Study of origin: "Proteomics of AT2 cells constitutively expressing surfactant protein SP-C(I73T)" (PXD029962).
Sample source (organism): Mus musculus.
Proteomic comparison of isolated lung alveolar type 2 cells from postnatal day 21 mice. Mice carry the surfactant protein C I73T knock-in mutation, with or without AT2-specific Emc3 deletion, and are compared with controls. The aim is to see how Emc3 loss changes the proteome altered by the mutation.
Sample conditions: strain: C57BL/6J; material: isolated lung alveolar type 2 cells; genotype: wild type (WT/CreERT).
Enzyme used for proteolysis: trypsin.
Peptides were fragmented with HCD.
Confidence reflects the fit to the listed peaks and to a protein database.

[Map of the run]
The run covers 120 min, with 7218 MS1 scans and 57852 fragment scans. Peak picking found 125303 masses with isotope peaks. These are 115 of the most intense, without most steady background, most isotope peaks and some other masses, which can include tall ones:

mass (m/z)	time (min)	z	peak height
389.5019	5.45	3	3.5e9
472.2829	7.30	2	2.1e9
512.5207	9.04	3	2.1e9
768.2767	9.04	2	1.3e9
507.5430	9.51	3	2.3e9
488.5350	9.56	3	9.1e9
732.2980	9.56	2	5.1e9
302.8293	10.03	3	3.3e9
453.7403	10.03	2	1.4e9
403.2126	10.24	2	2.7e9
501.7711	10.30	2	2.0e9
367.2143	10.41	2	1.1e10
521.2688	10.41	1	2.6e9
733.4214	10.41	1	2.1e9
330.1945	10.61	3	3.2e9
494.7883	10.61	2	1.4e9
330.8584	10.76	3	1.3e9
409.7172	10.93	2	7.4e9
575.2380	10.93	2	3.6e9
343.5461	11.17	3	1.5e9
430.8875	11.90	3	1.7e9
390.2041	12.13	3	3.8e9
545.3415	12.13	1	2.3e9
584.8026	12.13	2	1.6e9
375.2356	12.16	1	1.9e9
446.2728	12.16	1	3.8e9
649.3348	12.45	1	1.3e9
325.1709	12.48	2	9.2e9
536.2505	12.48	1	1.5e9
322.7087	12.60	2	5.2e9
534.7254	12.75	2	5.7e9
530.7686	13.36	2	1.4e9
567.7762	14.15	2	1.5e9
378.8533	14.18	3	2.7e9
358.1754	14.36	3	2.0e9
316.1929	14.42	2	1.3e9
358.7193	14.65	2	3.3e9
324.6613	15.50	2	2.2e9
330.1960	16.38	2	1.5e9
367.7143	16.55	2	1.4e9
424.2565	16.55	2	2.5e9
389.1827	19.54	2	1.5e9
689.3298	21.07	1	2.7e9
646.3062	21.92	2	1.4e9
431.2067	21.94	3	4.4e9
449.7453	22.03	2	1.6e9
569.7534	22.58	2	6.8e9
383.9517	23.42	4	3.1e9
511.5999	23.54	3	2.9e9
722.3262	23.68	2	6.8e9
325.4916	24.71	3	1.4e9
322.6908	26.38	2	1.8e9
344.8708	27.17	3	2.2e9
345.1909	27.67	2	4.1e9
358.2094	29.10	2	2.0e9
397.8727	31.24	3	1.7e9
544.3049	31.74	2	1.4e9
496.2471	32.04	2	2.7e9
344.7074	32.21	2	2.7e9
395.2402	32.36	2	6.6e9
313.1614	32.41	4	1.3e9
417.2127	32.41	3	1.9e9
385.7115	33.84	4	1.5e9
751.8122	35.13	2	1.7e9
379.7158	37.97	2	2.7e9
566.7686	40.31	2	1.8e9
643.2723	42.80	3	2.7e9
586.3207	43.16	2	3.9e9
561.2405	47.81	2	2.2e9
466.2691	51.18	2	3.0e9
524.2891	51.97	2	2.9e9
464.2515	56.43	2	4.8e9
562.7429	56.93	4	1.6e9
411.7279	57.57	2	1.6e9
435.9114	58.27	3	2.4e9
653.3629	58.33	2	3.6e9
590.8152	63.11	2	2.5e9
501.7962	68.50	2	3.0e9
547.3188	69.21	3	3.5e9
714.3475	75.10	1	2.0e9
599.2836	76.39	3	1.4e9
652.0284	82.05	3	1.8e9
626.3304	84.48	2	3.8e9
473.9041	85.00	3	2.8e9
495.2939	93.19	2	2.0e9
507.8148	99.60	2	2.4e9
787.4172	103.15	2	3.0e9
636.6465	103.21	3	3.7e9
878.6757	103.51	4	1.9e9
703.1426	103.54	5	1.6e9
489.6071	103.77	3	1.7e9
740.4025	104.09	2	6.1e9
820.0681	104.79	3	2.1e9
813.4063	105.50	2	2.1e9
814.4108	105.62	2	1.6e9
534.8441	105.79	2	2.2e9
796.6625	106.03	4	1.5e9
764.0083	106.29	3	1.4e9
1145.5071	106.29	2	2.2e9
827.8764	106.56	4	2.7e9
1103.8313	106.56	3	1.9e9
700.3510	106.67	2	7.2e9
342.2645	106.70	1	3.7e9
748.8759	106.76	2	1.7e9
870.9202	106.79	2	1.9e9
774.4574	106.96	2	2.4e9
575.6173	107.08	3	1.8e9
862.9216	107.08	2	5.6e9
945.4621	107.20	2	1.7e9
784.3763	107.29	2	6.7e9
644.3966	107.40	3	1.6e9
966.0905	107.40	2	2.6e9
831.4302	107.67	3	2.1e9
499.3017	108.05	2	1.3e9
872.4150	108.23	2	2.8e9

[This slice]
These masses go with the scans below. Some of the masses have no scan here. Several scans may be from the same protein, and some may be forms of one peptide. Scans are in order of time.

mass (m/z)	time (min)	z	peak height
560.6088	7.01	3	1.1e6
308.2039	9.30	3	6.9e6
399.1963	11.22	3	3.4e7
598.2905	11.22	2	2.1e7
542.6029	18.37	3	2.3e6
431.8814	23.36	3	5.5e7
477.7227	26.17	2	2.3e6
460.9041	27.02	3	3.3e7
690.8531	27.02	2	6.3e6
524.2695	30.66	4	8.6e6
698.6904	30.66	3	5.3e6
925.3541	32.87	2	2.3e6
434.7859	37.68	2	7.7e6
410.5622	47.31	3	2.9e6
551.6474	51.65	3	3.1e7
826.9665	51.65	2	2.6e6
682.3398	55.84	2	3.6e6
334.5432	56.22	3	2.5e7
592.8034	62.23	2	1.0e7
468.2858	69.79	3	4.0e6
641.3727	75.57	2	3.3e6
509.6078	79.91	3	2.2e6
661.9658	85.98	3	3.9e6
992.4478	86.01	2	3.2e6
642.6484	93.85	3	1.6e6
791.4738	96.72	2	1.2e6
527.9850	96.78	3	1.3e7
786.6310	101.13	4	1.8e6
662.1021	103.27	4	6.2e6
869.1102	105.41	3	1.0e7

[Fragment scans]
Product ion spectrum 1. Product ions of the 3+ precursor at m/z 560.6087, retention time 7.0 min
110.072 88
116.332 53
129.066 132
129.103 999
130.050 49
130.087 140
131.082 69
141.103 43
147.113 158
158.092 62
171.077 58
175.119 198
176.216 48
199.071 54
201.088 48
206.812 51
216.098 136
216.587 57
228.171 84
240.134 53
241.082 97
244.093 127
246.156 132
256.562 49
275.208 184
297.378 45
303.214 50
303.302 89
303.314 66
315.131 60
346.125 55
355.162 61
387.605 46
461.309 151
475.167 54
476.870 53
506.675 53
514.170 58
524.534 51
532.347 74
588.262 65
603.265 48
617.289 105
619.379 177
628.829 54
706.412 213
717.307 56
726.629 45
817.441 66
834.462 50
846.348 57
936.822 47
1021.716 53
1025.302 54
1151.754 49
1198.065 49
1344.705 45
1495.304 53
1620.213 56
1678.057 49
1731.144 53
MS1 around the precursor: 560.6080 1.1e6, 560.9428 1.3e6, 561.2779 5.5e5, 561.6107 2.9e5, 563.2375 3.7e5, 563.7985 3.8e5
Rank 1: NEKSEEEQSSASVKK (secure, 99%)
Protein: Heterogeneous nuclear ribonucleoproteins C1/C2 (Hnrnpc, Q9Z204)
Identified fragments:
  129.103 y1-H2O
  130.087 y1-NH3
  147.113 y1
  216.098 a2
  244.093 b2
  275.208 y2
  346.125 SEE internal
  355.162 b3-NH3
  461.309 y4
  475.167 SEEE internal
  532.347 y5
  588.262 b5
  619.379 y6
  706.412 y7
  717.307 b6
  817.441 y8-NH3
  834.462 y8
  846.348 b7

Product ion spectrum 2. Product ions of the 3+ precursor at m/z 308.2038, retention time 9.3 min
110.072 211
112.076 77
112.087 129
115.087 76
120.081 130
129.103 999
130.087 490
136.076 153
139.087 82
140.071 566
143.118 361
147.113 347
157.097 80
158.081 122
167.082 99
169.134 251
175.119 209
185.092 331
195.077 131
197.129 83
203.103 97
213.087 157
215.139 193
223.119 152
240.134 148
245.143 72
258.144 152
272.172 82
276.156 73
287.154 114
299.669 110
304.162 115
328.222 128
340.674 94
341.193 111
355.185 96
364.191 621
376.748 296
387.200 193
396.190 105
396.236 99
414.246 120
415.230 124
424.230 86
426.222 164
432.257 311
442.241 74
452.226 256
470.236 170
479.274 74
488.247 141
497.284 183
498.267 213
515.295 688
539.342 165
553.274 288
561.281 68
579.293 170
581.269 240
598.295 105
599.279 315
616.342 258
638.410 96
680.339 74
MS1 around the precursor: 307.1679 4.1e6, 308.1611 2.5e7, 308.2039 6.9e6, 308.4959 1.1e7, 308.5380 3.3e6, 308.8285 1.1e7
Rank 1: AVPVKRPR (favoured, 70%)
Protein: RNA-binding protein Raly (Raly, Q64012), if the peptide is right
Identified fragments:
  112.087 immonium R-NH3
  143.118 a2
  175.119 y1
  272.172 y2
  328.222 y5++
  376.748 y6++
  539.342 y4-NH3
  638.410 y5-NH3

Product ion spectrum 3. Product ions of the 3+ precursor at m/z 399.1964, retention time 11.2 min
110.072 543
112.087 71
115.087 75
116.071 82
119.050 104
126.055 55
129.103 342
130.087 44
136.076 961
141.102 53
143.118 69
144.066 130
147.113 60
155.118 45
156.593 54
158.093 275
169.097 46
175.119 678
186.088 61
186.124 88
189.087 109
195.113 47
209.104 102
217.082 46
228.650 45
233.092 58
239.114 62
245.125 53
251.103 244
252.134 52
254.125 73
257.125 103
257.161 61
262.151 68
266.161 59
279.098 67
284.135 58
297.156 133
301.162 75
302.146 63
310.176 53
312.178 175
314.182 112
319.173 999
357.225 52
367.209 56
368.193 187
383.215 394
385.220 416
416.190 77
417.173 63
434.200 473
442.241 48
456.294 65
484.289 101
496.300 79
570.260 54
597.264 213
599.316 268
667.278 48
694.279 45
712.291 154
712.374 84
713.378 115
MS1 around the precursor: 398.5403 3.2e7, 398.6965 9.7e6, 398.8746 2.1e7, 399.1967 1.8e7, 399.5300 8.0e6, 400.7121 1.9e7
Rank 1: KGQAVDYDGSR (secure, 99%)
Protein: Protein disulfide-isomerase A4 (Pdia4, P08003)
Identified fragments:
  112.087 immonium R-NH3
  136.076 immonium Y
  158.093 y1-NH3
  169.097 b2-NH3
  175.119 y1
  186.088 GQ internal
  186.124 b2
  245.125 y2-NH3
  251.103 DY-CO internal
  257.125 GQA internal
  262.151 y2
  279.098 DY internal
  297.156 b3-NH3
  301.162 y3-H2O
  302.146 y3-NH3
  314.182 b3
  319.173 y3
  357.225 a4
  367.209 b4-H2O
  368.193 b4-NH3
  385.220 b4
  416.190 y4-H2O
  417.173 y4-NH3
  434.200 y4
  456.294 a5
  484.289 b5
  597.264 y5
  599.316 b6
  694.279 y6-H2O
  712.291 y6

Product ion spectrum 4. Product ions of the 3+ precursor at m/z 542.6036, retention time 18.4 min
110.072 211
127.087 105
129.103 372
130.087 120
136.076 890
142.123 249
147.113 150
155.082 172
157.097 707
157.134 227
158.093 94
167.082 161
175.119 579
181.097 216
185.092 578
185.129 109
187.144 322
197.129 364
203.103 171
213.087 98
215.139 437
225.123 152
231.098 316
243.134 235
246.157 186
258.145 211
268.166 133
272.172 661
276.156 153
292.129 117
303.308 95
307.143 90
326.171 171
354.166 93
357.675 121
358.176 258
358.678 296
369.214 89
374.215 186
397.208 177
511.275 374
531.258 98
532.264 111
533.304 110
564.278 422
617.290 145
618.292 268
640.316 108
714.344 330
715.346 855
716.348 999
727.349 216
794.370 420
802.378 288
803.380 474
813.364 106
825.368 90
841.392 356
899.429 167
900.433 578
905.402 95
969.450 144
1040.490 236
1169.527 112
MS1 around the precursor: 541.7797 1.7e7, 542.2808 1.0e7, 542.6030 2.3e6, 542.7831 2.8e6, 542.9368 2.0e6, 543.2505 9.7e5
Rank 1: ITELEAQNSEHQAR (secure, 99%)
Protein: Progesterone immunomodulatory binding factor 1 (Pibf1, E9Q6K3)
Identified fragments:
  110.072 immonium H
  158.093 y1-NH3
  175.119 y1
  187.144 a2
  197.129 b2-H2O
  215.139 b2
  246.157 y2
  326.171 b3-H2O
  374.215 y3
  511.275 y4
  640.316 y5
  727.349 y6
  841.392 y7
  969.450 y8
  1040.490 y9
  1169.527 y10

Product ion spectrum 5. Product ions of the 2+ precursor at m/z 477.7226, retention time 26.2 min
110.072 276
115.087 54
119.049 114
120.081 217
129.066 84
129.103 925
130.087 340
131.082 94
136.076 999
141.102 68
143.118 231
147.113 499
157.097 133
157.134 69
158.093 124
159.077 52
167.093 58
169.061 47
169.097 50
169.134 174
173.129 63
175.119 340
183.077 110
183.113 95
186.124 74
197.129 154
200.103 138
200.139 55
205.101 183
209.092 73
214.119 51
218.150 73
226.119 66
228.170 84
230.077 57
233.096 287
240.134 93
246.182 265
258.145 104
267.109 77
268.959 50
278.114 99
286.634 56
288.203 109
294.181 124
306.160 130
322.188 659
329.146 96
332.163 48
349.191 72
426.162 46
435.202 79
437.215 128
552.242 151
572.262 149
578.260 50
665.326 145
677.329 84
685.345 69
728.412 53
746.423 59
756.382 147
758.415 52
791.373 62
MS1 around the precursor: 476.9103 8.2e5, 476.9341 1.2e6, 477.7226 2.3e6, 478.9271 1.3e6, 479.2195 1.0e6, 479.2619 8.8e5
Rank 1: YNVNDMAK (secure, 99%)
Protein: Secretoglobin family 1C member 1 (Scgb1c1, Q7M742)
Identified fragments:
  129.103 y1-H2O
  130.087 y1-NH3
  136.076 immonium Y
  147.113 y1
  200.139 y2-H2O
  218.150 y2
  278.114 b2
  329.146 VND internal
  332.163 y3-NH3
  349.191 y3
  578.260 y5
  677.329 y6
  791.373 y7

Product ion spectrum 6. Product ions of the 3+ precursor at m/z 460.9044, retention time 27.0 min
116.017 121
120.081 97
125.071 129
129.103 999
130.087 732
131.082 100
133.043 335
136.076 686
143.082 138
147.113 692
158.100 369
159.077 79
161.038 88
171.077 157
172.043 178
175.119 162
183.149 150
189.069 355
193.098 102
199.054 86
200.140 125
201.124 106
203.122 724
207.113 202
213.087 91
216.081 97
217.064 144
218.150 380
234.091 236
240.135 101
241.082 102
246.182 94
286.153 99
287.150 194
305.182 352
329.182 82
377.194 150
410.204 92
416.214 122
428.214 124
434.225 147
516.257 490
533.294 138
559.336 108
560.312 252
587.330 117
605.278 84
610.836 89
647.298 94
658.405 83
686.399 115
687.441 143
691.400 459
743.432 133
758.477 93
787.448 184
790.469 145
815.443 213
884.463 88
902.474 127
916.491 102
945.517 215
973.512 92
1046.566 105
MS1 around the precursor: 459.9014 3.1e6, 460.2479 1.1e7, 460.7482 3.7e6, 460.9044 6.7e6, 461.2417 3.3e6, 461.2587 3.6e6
Rank 1: C[+57.0215]TGYRPIVESAK (secure, 99%)
Protein: Aldehyde oxidase 3 (Aox3, G3X982)
Identified fragments:
  129.103 y1-H2O
  130.087 y1-NH3
  133.043 a1
  136.076 immonium Y
  147.113 y1
  200.140 y2-H2O
  201.124 y2-NH3
  218.150 y2
  234.091 a2
  305.182 y3
  377.194 GYR internal
  416.214 y4-H2O
  434.225 y4
  533.294 y5
  560.312 y10++
  610.836 y11++
  743.432 y7

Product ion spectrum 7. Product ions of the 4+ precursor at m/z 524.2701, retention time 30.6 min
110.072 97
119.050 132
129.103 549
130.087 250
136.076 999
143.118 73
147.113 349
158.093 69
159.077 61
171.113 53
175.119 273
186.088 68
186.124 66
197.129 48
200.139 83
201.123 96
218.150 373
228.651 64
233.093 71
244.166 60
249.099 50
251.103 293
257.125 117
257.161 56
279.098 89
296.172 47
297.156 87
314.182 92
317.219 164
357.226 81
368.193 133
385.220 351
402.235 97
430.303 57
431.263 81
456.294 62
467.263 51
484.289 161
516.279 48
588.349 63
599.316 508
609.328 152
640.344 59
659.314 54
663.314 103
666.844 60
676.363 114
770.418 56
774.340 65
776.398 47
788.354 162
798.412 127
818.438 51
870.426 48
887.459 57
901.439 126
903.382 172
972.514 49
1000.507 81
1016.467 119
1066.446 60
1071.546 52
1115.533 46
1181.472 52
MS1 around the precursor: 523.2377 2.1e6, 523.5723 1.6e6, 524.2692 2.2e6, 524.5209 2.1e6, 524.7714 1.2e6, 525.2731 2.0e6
Relative to scan 3, this peptide measures about 898.48 Da heavier. Shared peaks include that scan's b2, b3, b4, b5 and b6.
Rank 1: KGQAVDYDGSRTQEEIVAK (secure, 99%)
Protein: Protein disulfide-isomerase A4 (Pdia4, P08003)
Identified fragments:
  129.103 y1-H2O
  130.087 y1-NH3
  136.076 immonium Y
  143.118 AV-CO internal
  147.113 y1
  158.093 GQ-CO internal
  171.113 AV internal
  186.088 GQ internal
  186.124 b2
  200.139 y2-H2O
  201.123 y2-NH3
  218.150 y2
  251.103 DY-CO internal
  257.125 GQA internal
  279.098 DY internal
  296.172 b3-H2O
  297.156 b3-NH3
  314.182 b3
  317.219 y3
  357.226 a4
  368.193 b4-NH3
  385.220 b4
  430.303 y4
  456.294 a5
  467.263 b5-NH3
  484.289 b5
  599.316 b6
  609.328 y11++
  666.844 y12++

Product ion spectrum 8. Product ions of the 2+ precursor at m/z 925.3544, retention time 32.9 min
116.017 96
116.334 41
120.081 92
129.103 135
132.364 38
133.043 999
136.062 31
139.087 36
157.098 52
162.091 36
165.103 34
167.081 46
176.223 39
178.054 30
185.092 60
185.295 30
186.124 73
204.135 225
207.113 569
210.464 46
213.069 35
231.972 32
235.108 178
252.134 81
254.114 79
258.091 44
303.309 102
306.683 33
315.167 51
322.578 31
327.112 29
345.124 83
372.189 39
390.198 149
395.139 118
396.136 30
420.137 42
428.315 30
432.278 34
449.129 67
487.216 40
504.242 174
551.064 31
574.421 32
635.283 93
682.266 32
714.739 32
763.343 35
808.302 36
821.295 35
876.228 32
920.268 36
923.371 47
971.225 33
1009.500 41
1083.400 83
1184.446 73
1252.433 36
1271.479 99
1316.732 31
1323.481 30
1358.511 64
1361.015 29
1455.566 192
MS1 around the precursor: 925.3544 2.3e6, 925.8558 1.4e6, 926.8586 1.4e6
Rank 1: SFC[+57.0215]PSSTC[+57.0215]C[+57.0215]QMNGEGK (secure, 99%)
Protein: Aldehyde oxidase 3 (Aox3, G3X982)
Identified fragments:
  120.081 immonium F
  129.103 y1-H2O
  133.043 immonium C(cam)
  157.098 PS-CO internal
  167.081 PS-H2O internal
  185.092 PS internal
  186.124 y2-H2O
  204.135 y2
  207.113 a2
  235.108 b2
  258.091 C[+57.0215]P internal
  315.167 y3-H2O
  327.112 C[+57.0215]PS-H2O internal
  345.124 C[+57.0215]PS internal
  372.189 y4-H2O
  390.198 y4
  395.139 b3
  420.137 C[+57.0215]QM internal
  449.129 C[+57.0215]C[+57.0215]Q internal
  487.216 y5-NH3
  504.242 y5
  635.283 y6
  763.343 y7
  808.302 y14++
  923.371 y8
  1083.400 y9
  1184.446 y10
  1271.479 y11
  1358.511 y12
  1455.566 y13

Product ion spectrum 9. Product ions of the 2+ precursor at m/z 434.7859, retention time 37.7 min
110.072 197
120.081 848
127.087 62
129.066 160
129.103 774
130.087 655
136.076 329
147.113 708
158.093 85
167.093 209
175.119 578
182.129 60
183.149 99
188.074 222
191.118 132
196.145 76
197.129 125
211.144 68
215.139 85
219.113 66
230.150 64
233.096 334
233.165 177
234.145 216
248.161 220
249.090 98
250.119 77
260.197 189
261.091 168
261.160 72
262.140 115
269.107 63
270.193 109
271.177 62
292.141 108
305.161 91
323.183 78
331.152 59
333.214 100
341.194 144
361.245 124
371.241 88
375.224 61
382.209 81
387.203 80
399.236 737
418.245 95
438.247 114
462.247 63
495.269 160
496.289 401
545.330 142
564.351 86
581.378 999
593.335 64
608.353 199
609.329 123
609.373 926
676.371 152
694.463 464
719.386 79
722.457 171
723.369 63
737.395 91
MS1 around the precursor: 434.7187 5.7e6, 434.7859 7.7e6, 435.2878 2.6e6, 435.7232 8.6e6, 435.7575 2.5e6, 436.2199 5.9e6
Rank 1: RLEPIIK (secure, 98%)
Protein: Aldehyde oxidase 3 (Aox3, G3X982)
Identified fragments:
  129.103 y1-H2O
  130.087 y1-NH3
  147.113 y1
  260.197 y2
  270.193 b2
  371.241 a3
  382.209 b3-NH3
  399.236 b3
  496.289 b4
  581.378 a5
  609.373 b5
  694.463 a6
  722.457 b6

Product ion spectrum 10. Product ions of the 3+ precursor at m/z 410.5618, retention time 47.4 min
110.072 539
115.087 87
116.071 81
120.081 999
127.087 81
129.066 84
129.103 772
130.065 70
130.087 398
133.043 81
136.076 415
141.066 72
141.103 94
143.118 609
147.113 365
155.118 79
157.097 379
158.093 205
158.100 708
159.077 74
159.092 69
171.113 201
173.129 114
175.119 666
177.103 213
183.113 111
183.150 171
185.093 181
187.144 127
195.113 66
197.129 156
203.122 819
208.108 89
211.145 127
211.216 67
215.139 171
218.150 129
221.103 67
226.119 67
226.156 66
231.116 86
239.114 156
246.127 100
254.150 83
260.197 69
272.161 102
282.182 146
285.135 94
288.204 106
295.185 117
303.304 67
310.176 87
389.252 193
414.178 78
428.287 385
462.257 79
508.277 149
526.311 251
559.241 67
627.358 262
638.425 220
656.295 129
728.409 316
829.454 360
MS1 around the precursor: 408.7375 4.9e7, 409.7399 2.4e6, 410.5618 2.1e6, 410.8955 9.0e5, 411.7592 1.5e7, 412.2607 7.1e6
Rank 1: MVGLTTTHTLR (secure, 99%)
Protein: EPM2A-interacting protein 1 (Epm2aip1, Q8VEH5)
Identified fragments:
  110.072 immonium H
  158.093 y1-NH3
  175.119 y1
  203.122 a2
  231.116 b2
  254.150 GLT-H2O internal
  272.161 GLT internal
  288.204 y2
  389.252 y3
  526.311 y4
  627.358 y5
  728.409 y6
  829.454 y7

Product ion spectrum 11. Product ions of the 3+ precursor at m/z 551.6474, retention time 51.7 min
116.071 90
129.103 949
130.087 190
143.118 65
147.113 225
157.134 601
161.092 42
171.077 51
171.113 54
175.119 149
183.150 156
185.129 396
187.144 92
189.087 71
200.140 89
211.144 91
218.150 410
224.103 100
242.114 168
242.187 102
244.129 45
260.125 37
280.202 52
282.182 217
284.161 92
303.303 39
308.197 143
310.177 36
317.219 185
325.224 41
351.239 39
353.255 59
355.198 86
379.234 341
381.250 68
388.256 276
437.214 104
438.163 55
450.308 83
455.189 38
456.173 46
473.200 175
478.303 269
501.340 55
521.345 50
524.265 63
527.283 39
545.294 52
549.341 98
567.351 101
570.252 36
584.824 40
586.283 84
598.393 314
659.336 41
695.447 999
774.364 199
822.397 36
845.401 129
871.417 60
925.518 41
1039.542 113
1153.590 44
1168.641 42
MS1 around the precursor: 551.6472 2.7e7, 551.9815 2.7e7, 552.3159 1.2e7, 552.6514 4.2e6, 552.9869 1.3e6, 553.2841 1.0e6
Rank 1: IASTLKDNDPPIAVAK (secure, 99%)
Protein: Protein disulfide-isomerase A4 (Pdia4, P08003)
Identified fragments:
  129.103 y1-H2O
  130.087 y1-NH3
  143.118 AV-CO internal
  147.113 y1
  157.134 a2
  161.092 ST-CO internal
  171.077 ST-H2O internal
  171.113 AV internal
  183.150 PI-CO internal
  185.129 b2
  189.087 ST internal
  200.140 y2-H2O
  211.144 PI internal
  218.150 y2
  242.114 AST-H2O internal
  242.187 LK internal
  244.129 KD internal
  260.125 AST internal
  282.182 PIA internal
  308.197 PPI internal
  317.219 y3
  355.198 b4-H2O
  379.234 PPIA internal
  381.250 PIAV internal
  388.256 y4
  473.200 KDND internal
  478.303 PPIAV internal
  501.340 y5
  549.341 PPIAVA internal
  598.393 y6
  695.447 y7
  1039.542 y10

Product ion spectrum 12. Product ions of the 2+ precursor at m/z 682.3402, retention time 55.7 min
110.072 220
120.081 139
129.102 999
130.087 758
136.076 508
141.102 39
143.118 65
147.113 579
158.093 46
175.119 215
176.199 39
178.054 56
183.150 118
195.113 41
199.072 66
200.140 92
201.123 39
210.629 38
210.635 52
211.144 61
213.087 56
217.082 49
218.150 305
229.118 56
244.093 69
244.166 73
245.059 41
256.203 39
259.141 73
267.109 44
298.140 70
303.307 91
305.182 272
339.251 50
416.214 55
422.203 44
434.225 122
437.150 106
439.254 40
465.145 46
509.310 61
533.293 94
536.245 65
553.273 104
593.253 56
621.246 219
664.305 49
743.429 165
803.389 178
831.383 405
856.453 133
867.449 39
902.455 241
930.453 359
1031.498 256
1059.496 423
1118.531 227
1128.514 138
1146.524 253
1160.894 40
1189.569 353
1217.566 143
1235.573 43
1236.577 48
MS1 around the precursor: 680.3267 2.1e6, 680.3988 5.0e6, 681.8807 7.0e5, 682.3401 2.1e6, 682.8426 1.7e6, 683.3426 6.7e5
Against scan 6, this peptide measures about 17.03 Da lighter. The peaks in common include scan 6's y1, y2, y3, y4, y5 and y7.
Rank 1: C[+39.9949]TGYRPIVESAK (favoured, 75%)
Protein: Aldehyde oxidase 3 (Aox3, G3X982), if the peptide is right
Identified fragments:
  129.102 y1-H2O
  130.087 y1-NH3
  136.076 immonium Y
  147.113 y1
  183.150 PI-CO internal
  199.072 ES-H2O internal
  200.140 y2-H2O
  201.123 y2-NH3
  211.144 PI internal
  217.082 ES internal
  218.150 y2
  229.118 VE internal
  245.059 b2
  305.182 y3
  416.214 y4-H2O
  434.225 y4
  437.150 a4
  439.254 PIVE internal
  465.145 b4
  533.293 y5
  593.253 a5
  621.246 b5
  743.429 y7
  803.389 a7
  831.383 b7
  902.455 a8
  930.453 b8
  1031.498 a9
  1059.496 b9
  1118.531 a10
  1128.514 b10-H2O
  1146.524 b10
  1189.569 a11
  1217.566 b11

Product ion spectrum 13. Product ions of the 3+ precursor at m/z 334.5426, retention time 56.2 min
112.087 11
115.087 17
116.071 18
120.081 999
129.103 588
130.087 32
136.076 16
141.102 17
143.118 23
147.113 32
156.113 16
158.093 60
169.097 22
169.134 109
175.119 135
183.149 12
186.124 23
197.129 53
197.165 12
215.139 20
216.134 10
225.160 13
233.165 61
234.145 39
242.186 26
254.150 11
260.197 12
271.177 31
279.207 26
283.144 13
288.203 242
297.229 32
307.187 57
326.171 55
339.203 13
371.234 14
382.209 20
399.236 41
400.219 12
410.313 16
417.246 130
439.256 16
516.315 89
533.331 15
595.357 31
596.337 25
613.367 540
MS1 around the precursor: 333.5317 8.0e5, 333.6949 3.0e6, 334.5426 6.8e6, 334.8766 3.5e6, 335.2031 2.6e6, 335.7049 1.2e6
Rank 1: FLKPVELR (secure, 99%)
Protein: Tight junction protein 1 (Tjp1, P39447)
Identified fragments:
  112.087 immonium R-NH3
  120.081 immonium F
  158.093 y1-NH3
  169.134 PV-CO internal
  175.119 y1
  186.124 b3-H2O++
  197.129 PV internal
  233.165 a2
  242.186 LK internal
  271.177 y2-NH3
  288.203 y2
  307.187 y5++
  326.171 PVE internal
  371.234 y6++
  399.236 y3-H2O
  400.219 y3-NH3
  417.246 y3
  439.256 PVEL internal
  516.315 y4
  595.357 y5-H2O
  596.337 y5-NH3
  613.367 y5

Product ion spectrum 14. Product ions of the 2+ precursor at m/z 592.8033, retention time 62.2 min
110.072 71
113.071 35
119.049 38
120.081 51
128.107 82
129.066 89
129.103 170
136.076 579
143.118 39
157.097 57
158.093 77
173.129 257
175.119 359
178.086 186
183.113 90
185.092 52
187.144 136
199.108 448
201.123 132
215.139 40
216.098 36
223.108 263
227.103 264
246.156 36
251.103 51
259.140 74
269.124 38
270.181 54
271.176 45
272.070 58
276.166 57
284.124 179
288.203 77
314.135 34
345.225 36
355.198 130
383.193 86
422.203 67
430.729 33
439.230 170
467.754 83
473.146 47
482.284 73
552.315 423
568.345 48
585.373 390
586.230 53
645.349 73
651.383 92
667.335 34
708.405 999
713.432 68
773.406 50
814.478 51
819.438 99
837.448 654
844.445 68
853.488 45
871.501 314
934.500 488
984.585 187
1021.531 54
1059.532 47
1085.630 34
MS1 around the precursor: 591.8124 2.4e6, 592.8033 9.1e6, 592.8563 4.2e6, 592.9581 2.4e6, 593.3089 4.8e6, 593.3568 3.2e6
Rank 1: YSPEGVLYTR (secure, 99%)
Protein: Aldehyde oxidase 3 (Aox3, G3X982)
Identified fragments:
  129.103 GV-CO internal
  136.076 immonium Y
  157.097 GV internal
  158.093 y1-NH3
  175.119 y1
  185.092 SP internal
  199.108 PE-CO internal
  223.108 a2
  227.103 PE internal
  251.103 b2
  259.140 y2-NH3
  270.181 GVL internal
  276.166 y2
  284.124 PEG internal
  314.135 SPE internal
  383.193 PEGV internal
  422.203 y3-NH3
  439.230 y3
  467.754 y8++
  552.315 y4
  651.383 y5
  708.405 y6
  819.438 y7-H2O
  837.448 y7
  934.500 y8
  1021.531 y9

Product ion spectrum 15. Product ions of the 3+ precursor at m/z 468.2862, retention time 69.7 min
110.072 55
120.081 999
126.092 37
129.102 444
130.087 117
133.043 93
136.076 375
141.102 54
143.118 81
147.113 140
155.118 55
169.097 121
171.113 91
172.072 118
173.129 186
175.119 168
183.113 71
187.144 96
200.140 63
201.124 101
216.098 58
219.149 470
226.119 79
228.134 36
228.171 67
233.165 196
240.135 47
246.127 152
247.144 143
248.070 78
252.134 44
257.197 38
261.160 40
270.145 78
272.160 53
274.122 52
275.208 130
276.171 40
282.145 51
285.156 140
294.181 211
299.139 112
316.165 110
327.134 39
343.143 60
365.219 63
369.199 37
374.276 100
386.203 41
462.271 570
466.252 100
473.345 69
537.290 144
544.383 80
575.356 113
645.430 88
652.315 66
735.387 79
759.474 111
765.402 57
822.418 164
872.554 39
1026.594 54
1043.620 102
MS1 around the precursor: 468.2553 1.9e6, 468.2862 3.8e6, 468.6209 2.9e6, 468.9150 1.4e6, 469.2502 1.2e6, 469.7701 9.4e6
Rank 1: VFIGNLNTAVVKK (secure, 99%)
Protein: RNA-binding protein Raly (Raly, Q64012)
Identified fragments:
  120.081 immonium F
  129.102 y1-H2O
  130.087 y1-NH3
  147.113 y1
  219.149 a2
  247.144 b2
  257.197 y2-H2O
  272.160 TAV internal
  275.208 y2
  285.156 IGN internal
  374.276 y3
  386.203 NTAV internal
  473.345 y4
  544.383 y5
  645.430 y6
  759.474 y7
  872.554 y8
  1026.594 y10-NH3
  1043.620 y10
Probably mixed in: LSC[+57.0215]LPAFK, 2+, precursor 468.26. Ions: b2 201.124, y2 294.181, y3 365.219, y4 462.271, y5 575.356, y6 735.387, y7 822.418

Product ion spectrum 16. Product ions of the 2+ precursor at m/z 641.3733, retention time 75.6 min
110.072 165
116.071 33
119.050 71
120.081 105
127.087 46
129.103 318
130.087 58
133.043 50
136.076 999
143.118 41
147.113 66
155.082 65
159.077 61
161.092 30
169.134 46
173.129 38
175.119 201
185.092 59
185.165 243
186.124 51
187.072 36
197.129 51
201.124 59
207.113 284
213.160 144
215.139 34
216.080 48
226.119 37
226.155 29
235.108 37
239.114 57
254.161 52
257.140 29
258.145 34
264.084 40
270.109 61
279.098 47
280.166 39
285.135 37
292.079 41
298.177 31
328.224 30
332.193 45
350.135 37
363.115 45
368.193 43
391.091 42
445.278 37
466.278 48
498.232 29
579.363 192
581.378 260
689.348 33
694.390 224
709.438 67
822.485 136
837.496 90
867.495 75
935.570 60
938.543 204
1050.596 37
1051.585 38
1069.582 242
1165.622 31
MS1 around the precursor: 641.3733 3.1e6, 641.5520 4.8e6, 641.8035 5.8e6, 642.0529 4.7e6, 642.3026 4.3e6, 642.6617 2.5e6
Rank 1: VLMTQQPRPVL (secure, 99%)
Protein: H/ACA ribonucleoprotein complex subunit 3 (Nop10, Q9CQS2)
Identified fragments:
  185.165 a2
  213.160 b2
  328.224 y3
  581.378 y5
  709.438 y6
  837.496 y7
  938.543 y8
  1069.582 y9
Probably mixed in: AYDATTHFETTC[+57.0215]DDIKDIYKR, 4+, precursor 641.55. Ions: y1 175.119, b2 235.108, b3 350.135, y3 466.278, y4 579.363, y5 694.390, y6 822.485, y7 935.570, y8 1050.596, y9 1165.622

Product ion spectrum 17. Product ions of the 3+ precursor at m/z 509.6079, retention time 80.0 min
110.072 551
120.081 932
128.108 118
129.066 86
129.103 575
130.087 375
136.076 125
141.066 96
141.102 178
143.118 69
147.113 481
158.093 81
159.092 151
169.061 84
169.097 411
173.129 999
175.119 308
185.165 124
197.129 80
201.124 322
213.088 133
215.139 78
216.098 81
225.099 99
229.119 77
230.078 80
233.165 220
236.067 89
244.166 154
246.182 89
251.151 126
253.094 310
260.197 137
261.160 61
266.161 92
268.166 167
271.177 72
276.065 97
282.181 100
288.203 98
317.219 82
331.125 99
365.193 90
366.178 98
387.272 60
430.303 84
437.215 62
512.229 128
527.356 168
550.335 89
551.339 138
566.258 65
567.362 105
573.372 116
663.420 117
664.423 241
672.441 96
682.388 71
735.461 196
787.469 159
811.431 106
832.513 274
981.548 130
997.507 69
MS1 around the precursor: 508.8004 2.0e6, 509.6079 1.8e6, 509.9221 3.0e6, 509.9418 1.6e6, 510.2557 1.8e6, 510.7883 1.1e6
Rank 1: FIDHPDFQPAVIK (probable, 90%)
Protein: Dynein axonemal heavy chain 3 (Dnah3, Q8BW94)
Identified fragments:
  110.072 immonium H
  120.081 immonium F
  129.103 y1-H2O
  130.087 y1-NH3
  147.113 y1
  233.165 a2
  260.197 y2
  261.160 b2
  268.166 PAV internal
  366.178 IDH internal
  430.303 y4
  527.356 y5
Probably mixed in: SLTNDWEDHLAVK, 3+, precursor 509.92. Ions: b2 201.124, y2 246.182, y3 317.219, y5 567.362, y6 682.388, y7 811.431, y8 997.507

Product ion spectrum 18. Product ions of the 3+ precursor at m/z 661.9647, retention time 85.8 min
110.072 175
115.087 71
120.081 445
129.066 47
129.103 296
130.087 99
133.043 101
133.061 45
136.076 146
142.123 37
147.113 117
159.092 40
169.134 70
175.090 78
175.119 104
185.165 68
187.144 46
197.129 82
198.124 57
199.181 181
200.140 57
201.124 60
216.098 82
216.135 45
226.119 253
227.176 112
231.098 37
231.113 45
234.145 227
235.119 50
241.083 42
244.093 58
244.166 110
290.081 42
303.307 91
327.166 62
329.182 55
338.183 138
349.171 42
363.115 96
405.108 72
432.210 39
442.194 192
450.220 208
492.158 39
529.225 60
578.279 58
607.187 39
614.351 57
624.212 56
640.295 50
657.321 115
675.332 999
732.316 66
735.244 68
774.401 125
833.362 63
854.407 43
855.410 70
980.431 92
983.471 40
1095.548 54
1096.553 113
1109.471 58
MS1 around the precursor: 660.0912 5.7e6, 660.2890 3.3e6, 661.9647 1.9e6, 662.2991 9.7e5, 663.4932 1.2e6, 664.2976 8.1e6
Rank 1: MAC[+57.0215]EDQFTNLVPQTDSK (secure, 99%)
Protein: Aldehyde oxidase 3 (Aox3, G3X982)
Identified fragments:
  120.081 immonium F
  129.103 y1-H2O
  130.087 y1-NH3
  133.043 immonium C(cam)
  147.113 y1
  169.134 VP-CO internal
  175.090 y3++
  197.129 VP internal
  198.124 PQ-CO internal
  216.098 TN internal
  216.135 y2-H2O
  226.119 PQ internal
  234.145 y2
  244.093 DQ internal
  290.081 C[+57.0215]E internal
  327.166 PQT internal
  329.182 TNL internal
  349.171 y3
  363.115 b3
  405.108 C[+57.0215]ED internal
  432.210 y4-H2O
  442.194 PQTD internal
  450.220 y4
  492.158 b4
  529.225 PQTDS internal
  578.279 y5
  607.187 b5
  657.321 y6-H2O
  675.332 y6
  735.244 b6
  774.401 y7

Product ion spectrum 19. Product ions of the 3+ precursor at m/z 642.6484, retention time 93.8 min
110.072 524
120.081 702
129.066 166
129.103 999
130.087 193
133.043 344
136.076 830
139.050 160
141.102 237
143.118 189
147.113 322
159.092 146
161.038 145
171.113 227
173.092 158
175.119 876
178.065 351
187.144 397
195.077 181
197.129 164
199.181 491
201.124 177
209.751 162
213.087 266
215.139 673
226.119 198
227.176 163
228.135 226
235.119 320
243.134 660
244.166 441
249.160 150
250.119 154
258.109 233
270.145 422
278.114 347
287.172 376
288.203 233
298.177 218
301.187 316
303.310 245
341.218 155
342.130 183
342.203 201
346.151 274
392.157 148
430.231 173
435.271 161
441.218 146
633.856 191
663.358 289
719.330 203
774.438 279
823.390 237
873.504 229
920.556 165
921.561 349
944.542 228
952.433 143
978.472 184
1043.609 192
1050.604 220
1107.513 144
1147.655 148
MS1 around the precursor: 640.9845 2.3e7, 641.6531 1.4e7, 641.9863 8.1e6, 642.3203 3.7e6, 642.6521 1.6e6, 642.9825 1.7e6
Rank 1: IINYNVEQEC[+57.0215]NNFLR (secure, 99%)
Protein: WASH complex subunit 5 (Washc5, Q8C2E7)
Identified fragments:
  120.081 immonium F
  133.043 immonium C(cam)
  136.076 immonium Y
  175.119 y1
  199.181 a2
  227.176 b2
  288.203 y2
  341.218 b3
  392.157 NYN internal
  435.271 y3
  663.358 y5
  823.390 y6
  952.433 y7
Probably mixed in: LEVAVLQDSIAK, 2+, precursor 643.37. Ions: y1 147.113, b2 243.134, b3 342.203, y7 774.438, y8 873.504, y9 944.542, y10 1043.609

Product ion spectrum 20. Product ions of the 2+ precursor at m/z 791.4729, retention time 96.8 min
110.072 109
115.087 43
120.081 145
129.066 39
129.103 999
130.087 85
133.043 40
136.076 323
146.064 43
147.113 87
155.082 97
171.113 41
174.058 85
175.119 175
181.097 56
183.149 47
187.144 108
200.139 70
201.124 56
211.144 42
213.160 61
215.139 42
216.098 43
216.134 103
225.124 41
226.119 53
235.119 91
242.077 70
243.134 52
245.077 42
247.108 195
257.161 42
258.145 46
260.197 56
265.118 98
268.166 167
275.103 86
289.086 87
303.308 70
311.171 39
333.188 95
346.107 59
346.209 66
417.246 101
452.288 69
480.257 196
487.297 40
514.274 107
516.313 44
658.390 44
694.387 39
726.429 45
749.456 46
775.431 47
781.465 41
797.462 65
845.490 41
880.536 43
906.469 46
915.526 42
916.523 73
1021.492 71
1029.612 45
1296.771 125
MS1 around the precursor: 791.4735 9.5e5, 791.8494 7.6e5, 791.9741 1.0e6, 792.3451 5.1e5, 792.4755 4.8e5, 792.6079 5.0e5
Rank 1: ASKPGLLASVAAVAAQK (probable, 90%)
Protein: Aldehyde oxidase 3 (Aox3, G3X982)
Identified fragments:
  129.103 y1-H2O
  130.087 y1-NH3
  147.113 y1
  257.161 y2-H2O
  258.145 y2-NH3
  346.209 y3
  417.246 y4
  516.313 y5
  658.390 y7
  915.526 y10

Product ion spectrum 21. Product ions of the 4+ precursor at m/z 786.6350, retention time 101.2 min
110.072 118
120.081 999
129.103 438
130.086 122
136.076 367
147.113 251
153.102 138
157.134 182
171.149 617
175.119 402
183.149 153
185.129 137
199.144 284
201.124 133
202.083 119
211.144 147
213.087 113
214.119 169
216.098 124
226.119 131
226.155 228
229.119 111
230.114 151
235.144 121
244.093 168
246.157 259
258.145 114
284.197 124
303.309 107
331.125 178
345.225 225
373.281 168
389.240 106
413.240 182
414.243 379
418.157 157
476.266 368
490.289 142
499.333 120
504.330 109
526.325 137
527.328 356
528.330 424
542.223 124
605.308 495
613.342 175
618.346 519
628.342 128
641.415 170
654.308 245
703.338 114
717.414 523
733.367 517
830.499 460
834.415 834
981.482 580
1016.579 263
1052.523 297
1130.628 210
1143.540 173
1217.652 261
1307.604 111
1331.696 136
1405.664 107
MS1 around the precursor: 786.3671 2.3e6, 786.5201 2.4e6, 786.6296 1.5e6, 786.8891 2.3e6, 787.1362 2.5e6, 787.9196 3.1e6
Rank 1: VVPKGEDKEMDIYVSSQDAAFTQEMVAR (probable, 90%)
Protein: Aldehyde oxidase 3 (Aox3, G3X982)
Identified fragments:
  120.081 immonium F
  136.076 immonium Y
  171.149 a2
  175.119 y1
  199.144 b2
  246.157 y2
  331.125 SQD internal
  345.225 y3
  418.157 SSQD internal
  476.266 y4
  605.308 y5
  733.367 y6
  834.415 y7
  981.482 y8
  1052.523 y9

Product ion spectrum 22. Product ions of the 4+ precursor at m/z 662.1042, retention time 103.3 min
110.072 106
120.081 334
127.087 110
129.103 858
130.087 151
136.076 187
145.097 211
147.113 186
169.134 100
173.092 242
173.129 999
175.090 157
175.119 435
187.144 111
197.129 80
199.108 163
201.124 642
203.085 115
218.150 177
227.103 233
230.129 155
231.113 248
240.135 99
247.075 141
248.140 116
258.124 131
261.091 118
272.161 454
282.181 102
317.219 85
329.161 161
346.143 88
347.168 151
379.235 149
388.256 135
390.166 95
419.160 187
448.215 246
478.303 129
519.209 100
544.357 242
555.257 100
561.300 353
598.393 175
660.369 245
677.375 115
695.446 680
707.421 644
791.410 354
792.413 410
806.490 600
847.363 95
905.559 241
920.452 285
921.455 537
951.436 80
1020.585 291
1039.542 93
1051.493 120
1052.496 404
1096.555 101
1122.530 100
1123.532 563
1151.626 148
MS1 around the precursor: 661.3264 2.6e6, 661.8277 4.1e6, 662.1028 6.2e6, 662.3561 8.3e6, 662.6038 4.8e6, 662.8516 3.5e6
Compared with scan 11, the neutral mass is about 992.47 Da heavier. Shared peaks include that scan's y1, y2, y3, y4, y6, y7 and y10.
Rank 1: QFAPEYEKIASTLKDNDPPIAVAK (probable, 90%)
Protein: Protein disulfide-isomerase A4 (Pdia4, P08003)
Identified fragments:
  120.081 immonium F
  129.103 y1-H2O
  130.087 y1-NH3
  136.076 immonium Y
  147.113 y1
  201.124 y2-NH3
  218.150 y2
  248.140 a2
  258.124 b2-H2O
  272.161 IAS internal
  282.181 PIA internal
  317.219 y3
  329.161 b3-H2O
  347.168 b3
  379.235 PPIA internal
  388.256 y4
  390.166 PEY internal
  478.303 PPIAV internal
  519.209 PEYE internal
  555.257 b5-H2O
  598.393 y6
  695.446 y7
  847.363 b7-H2O
  1039.542 y10

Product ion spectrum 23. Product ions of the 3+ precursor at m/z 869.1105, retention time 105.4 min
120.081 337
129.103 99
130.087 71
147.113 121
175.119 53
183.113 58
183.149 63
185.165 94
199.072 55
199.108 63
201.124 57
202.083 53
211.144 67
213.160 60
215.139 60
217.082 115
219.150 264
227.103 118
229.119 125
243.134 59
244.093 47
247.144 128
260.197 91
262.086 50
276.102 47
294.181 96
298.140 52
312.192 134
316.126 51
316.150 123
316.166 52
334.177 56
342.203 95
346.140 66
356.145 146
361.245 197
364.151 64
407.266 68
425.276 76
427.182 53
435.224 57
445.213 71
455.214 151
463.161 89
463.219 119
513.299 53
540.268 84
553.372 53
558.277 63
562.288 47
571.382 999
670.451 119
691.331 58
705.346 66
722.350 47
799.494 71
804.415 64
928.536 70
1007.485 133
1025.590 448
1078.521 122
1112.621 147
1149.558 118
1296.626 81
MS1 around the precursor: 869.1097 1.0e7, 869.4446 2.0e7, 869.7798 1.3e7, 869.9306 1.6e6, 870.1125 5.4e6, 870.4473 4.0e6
Rank 1: VFSEVELVSNNM[+15.9949]QSPEEVPITLK (secure, 99%)
Protein: Dipeptidase 1 (Dpep1, P31428)
Identified fragments:
  120.081 immonium F
  129.103 y1-H2O
  130.087 y1-NH3
  147.113 y1
  183.149 PI-CO internal
  185.165 LV-CO internal
  199.072 SE-H2O internal
  199.108 PE-CO internal
  201.124 EV-CO internal
  202.083 SN internal
  211.144 PI internal
  213.160 LV internal
  215.139 IT internal
  217.082 SE internal
  219.150 a2
  227.103 PE internal
  229.119 EV internal
  243.134 EL internal
  247.144 b2
  260.197 y2
  262.086 NM[+15.9949] internal
  276.102 M[+15.9949]Q internal
  294.181 PIT-H2O internal
  298.140 SEV-H2O internal
  312.192 PIT internal
  316.126 SNN internal
  316.150 SEV internal
  316.166 b3-H2O
  334.177 b3
  342.203 VEL internal
  346.140 FSE-H2O internal
  356.145 PEE internal
  361.245 y3
  364.151 FSE internal
  425.276 PITL internal
  435.224 a4
  445.213 b4-H2O
  455.214 PEEV internal
  463.161 SNNM[+15.9949] internal
  463.219 b4
  513.299 y9++
  553.372 y5-H2O
  562.288 b5
  571.382 y5
  670.451 y6
  691.331 b6
  799.494 y7
  804.415 b7
  928.536 y8
  1025.590 y9
  1112.621 y10

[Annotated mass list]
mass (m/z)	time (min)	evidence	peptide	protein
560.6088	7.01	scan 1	NEKSEEEQSSASVKK	Hnrnpc
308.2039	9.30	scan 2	AVPVKRPR (uncertain)	Raly, if the peptide is right
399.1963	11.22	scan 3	KGQAVDYDGSR	Pdia4
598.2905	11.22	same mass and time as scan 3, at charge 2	KGQAVDYDGSR	Pdia4
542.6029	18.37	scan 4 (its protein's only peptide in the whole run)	ITELEAQNSEHQAR	Pibf1 (rests on one peptide)
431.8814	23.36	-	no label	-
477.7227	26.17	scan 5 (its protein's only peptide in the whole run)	YNVNDMAK	Scgb1c1 (rests on one peptide)
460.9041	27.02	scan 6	C[+57.0215]TGYRPIVESAK	Aox3
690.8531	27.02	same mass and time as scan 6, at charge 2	C[+57.0215]TGYRPIVESAK	Aox3
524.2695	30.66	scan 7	KGQAVDYDGSRTQEEIVAK	Pdia4
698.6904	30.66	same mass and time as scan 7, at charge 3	KGQAVDYDGSRTQEEIVAK	Pdia4
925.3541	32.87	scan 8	SFC[+57.0215]PSSTC[+57.0215]C[+57.0215]QMNGEGK	Aox3
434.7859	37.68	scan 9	RLEPIIK	Aox3
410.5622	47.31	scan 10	MVGLTTTHTLR	Epm2aip1
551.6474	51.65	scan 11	IASTLKDNDPPIAVAK	Pdia4
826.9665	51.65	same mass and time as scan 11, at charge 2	IASTLKDNDPPIAVAK	Pdia4
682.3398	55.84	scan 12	C[+39.9949]TGYRPIVESAK (uncertain)	Aox3, if the peptide is right
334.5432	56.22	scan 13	FLKPVELR	Tjp1
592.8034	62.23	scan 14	YSPEGVLYTR	Aox3
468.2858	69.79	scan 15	VFIGNLNTAVVKK	Raly
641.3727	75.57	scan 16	VLMTQQPRPVL	Nop10
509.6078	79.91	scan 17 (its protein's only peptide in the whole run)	FIDHPDFQPAVIK	Dnah3 (rests on one peptide)
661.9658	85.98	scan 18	MAC[+57.0215]EDQFTNLVPQTDSK	Aox3
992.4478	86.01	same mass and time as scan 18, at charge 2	MAC[+57.0215]EDQFTNLVPQTDSK	Aox3
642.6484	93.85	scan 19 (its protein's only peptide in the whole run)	IINYNVEQEC[+57.0215]NNFLR	Washc5 (rests on one peptide)
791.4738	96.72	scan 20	ASKPGLLASVAAVAAQK	Aox3
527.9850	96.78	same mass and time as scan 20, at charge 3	ASKPGLLASVAAVAAQK	Aox3
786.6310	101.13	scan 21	VVPKGEDKEMDIYVSSQDAAFTQEMVAR	Aox3
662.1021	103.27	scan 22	QFAPEYEKIASTLKDNDPPIAVAK	Pdia4
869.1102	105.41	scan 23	VFSEVELVSNNM[+15.9949]QSPEEVPITLK	Dpep1

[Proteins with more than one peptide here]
- Scans 3, 7, 11 and 22: 4 peptides of Protein disulfide-isomerase A4 (Pdia4, P08003). These scans cover residues 89-112 and 138-156 of its 638 residues.
- Scans 6, 8, 9, 14, 18, 20 and 21: 7 peptides of Aldehyde oxidase 3 (Aox3, G3X982). These scans cover residues 154-181, 756-783, 807-823, 1105-1111, 1218-1227 and 1309-1325 of its 1335 residues. Scan 12 may belong here too.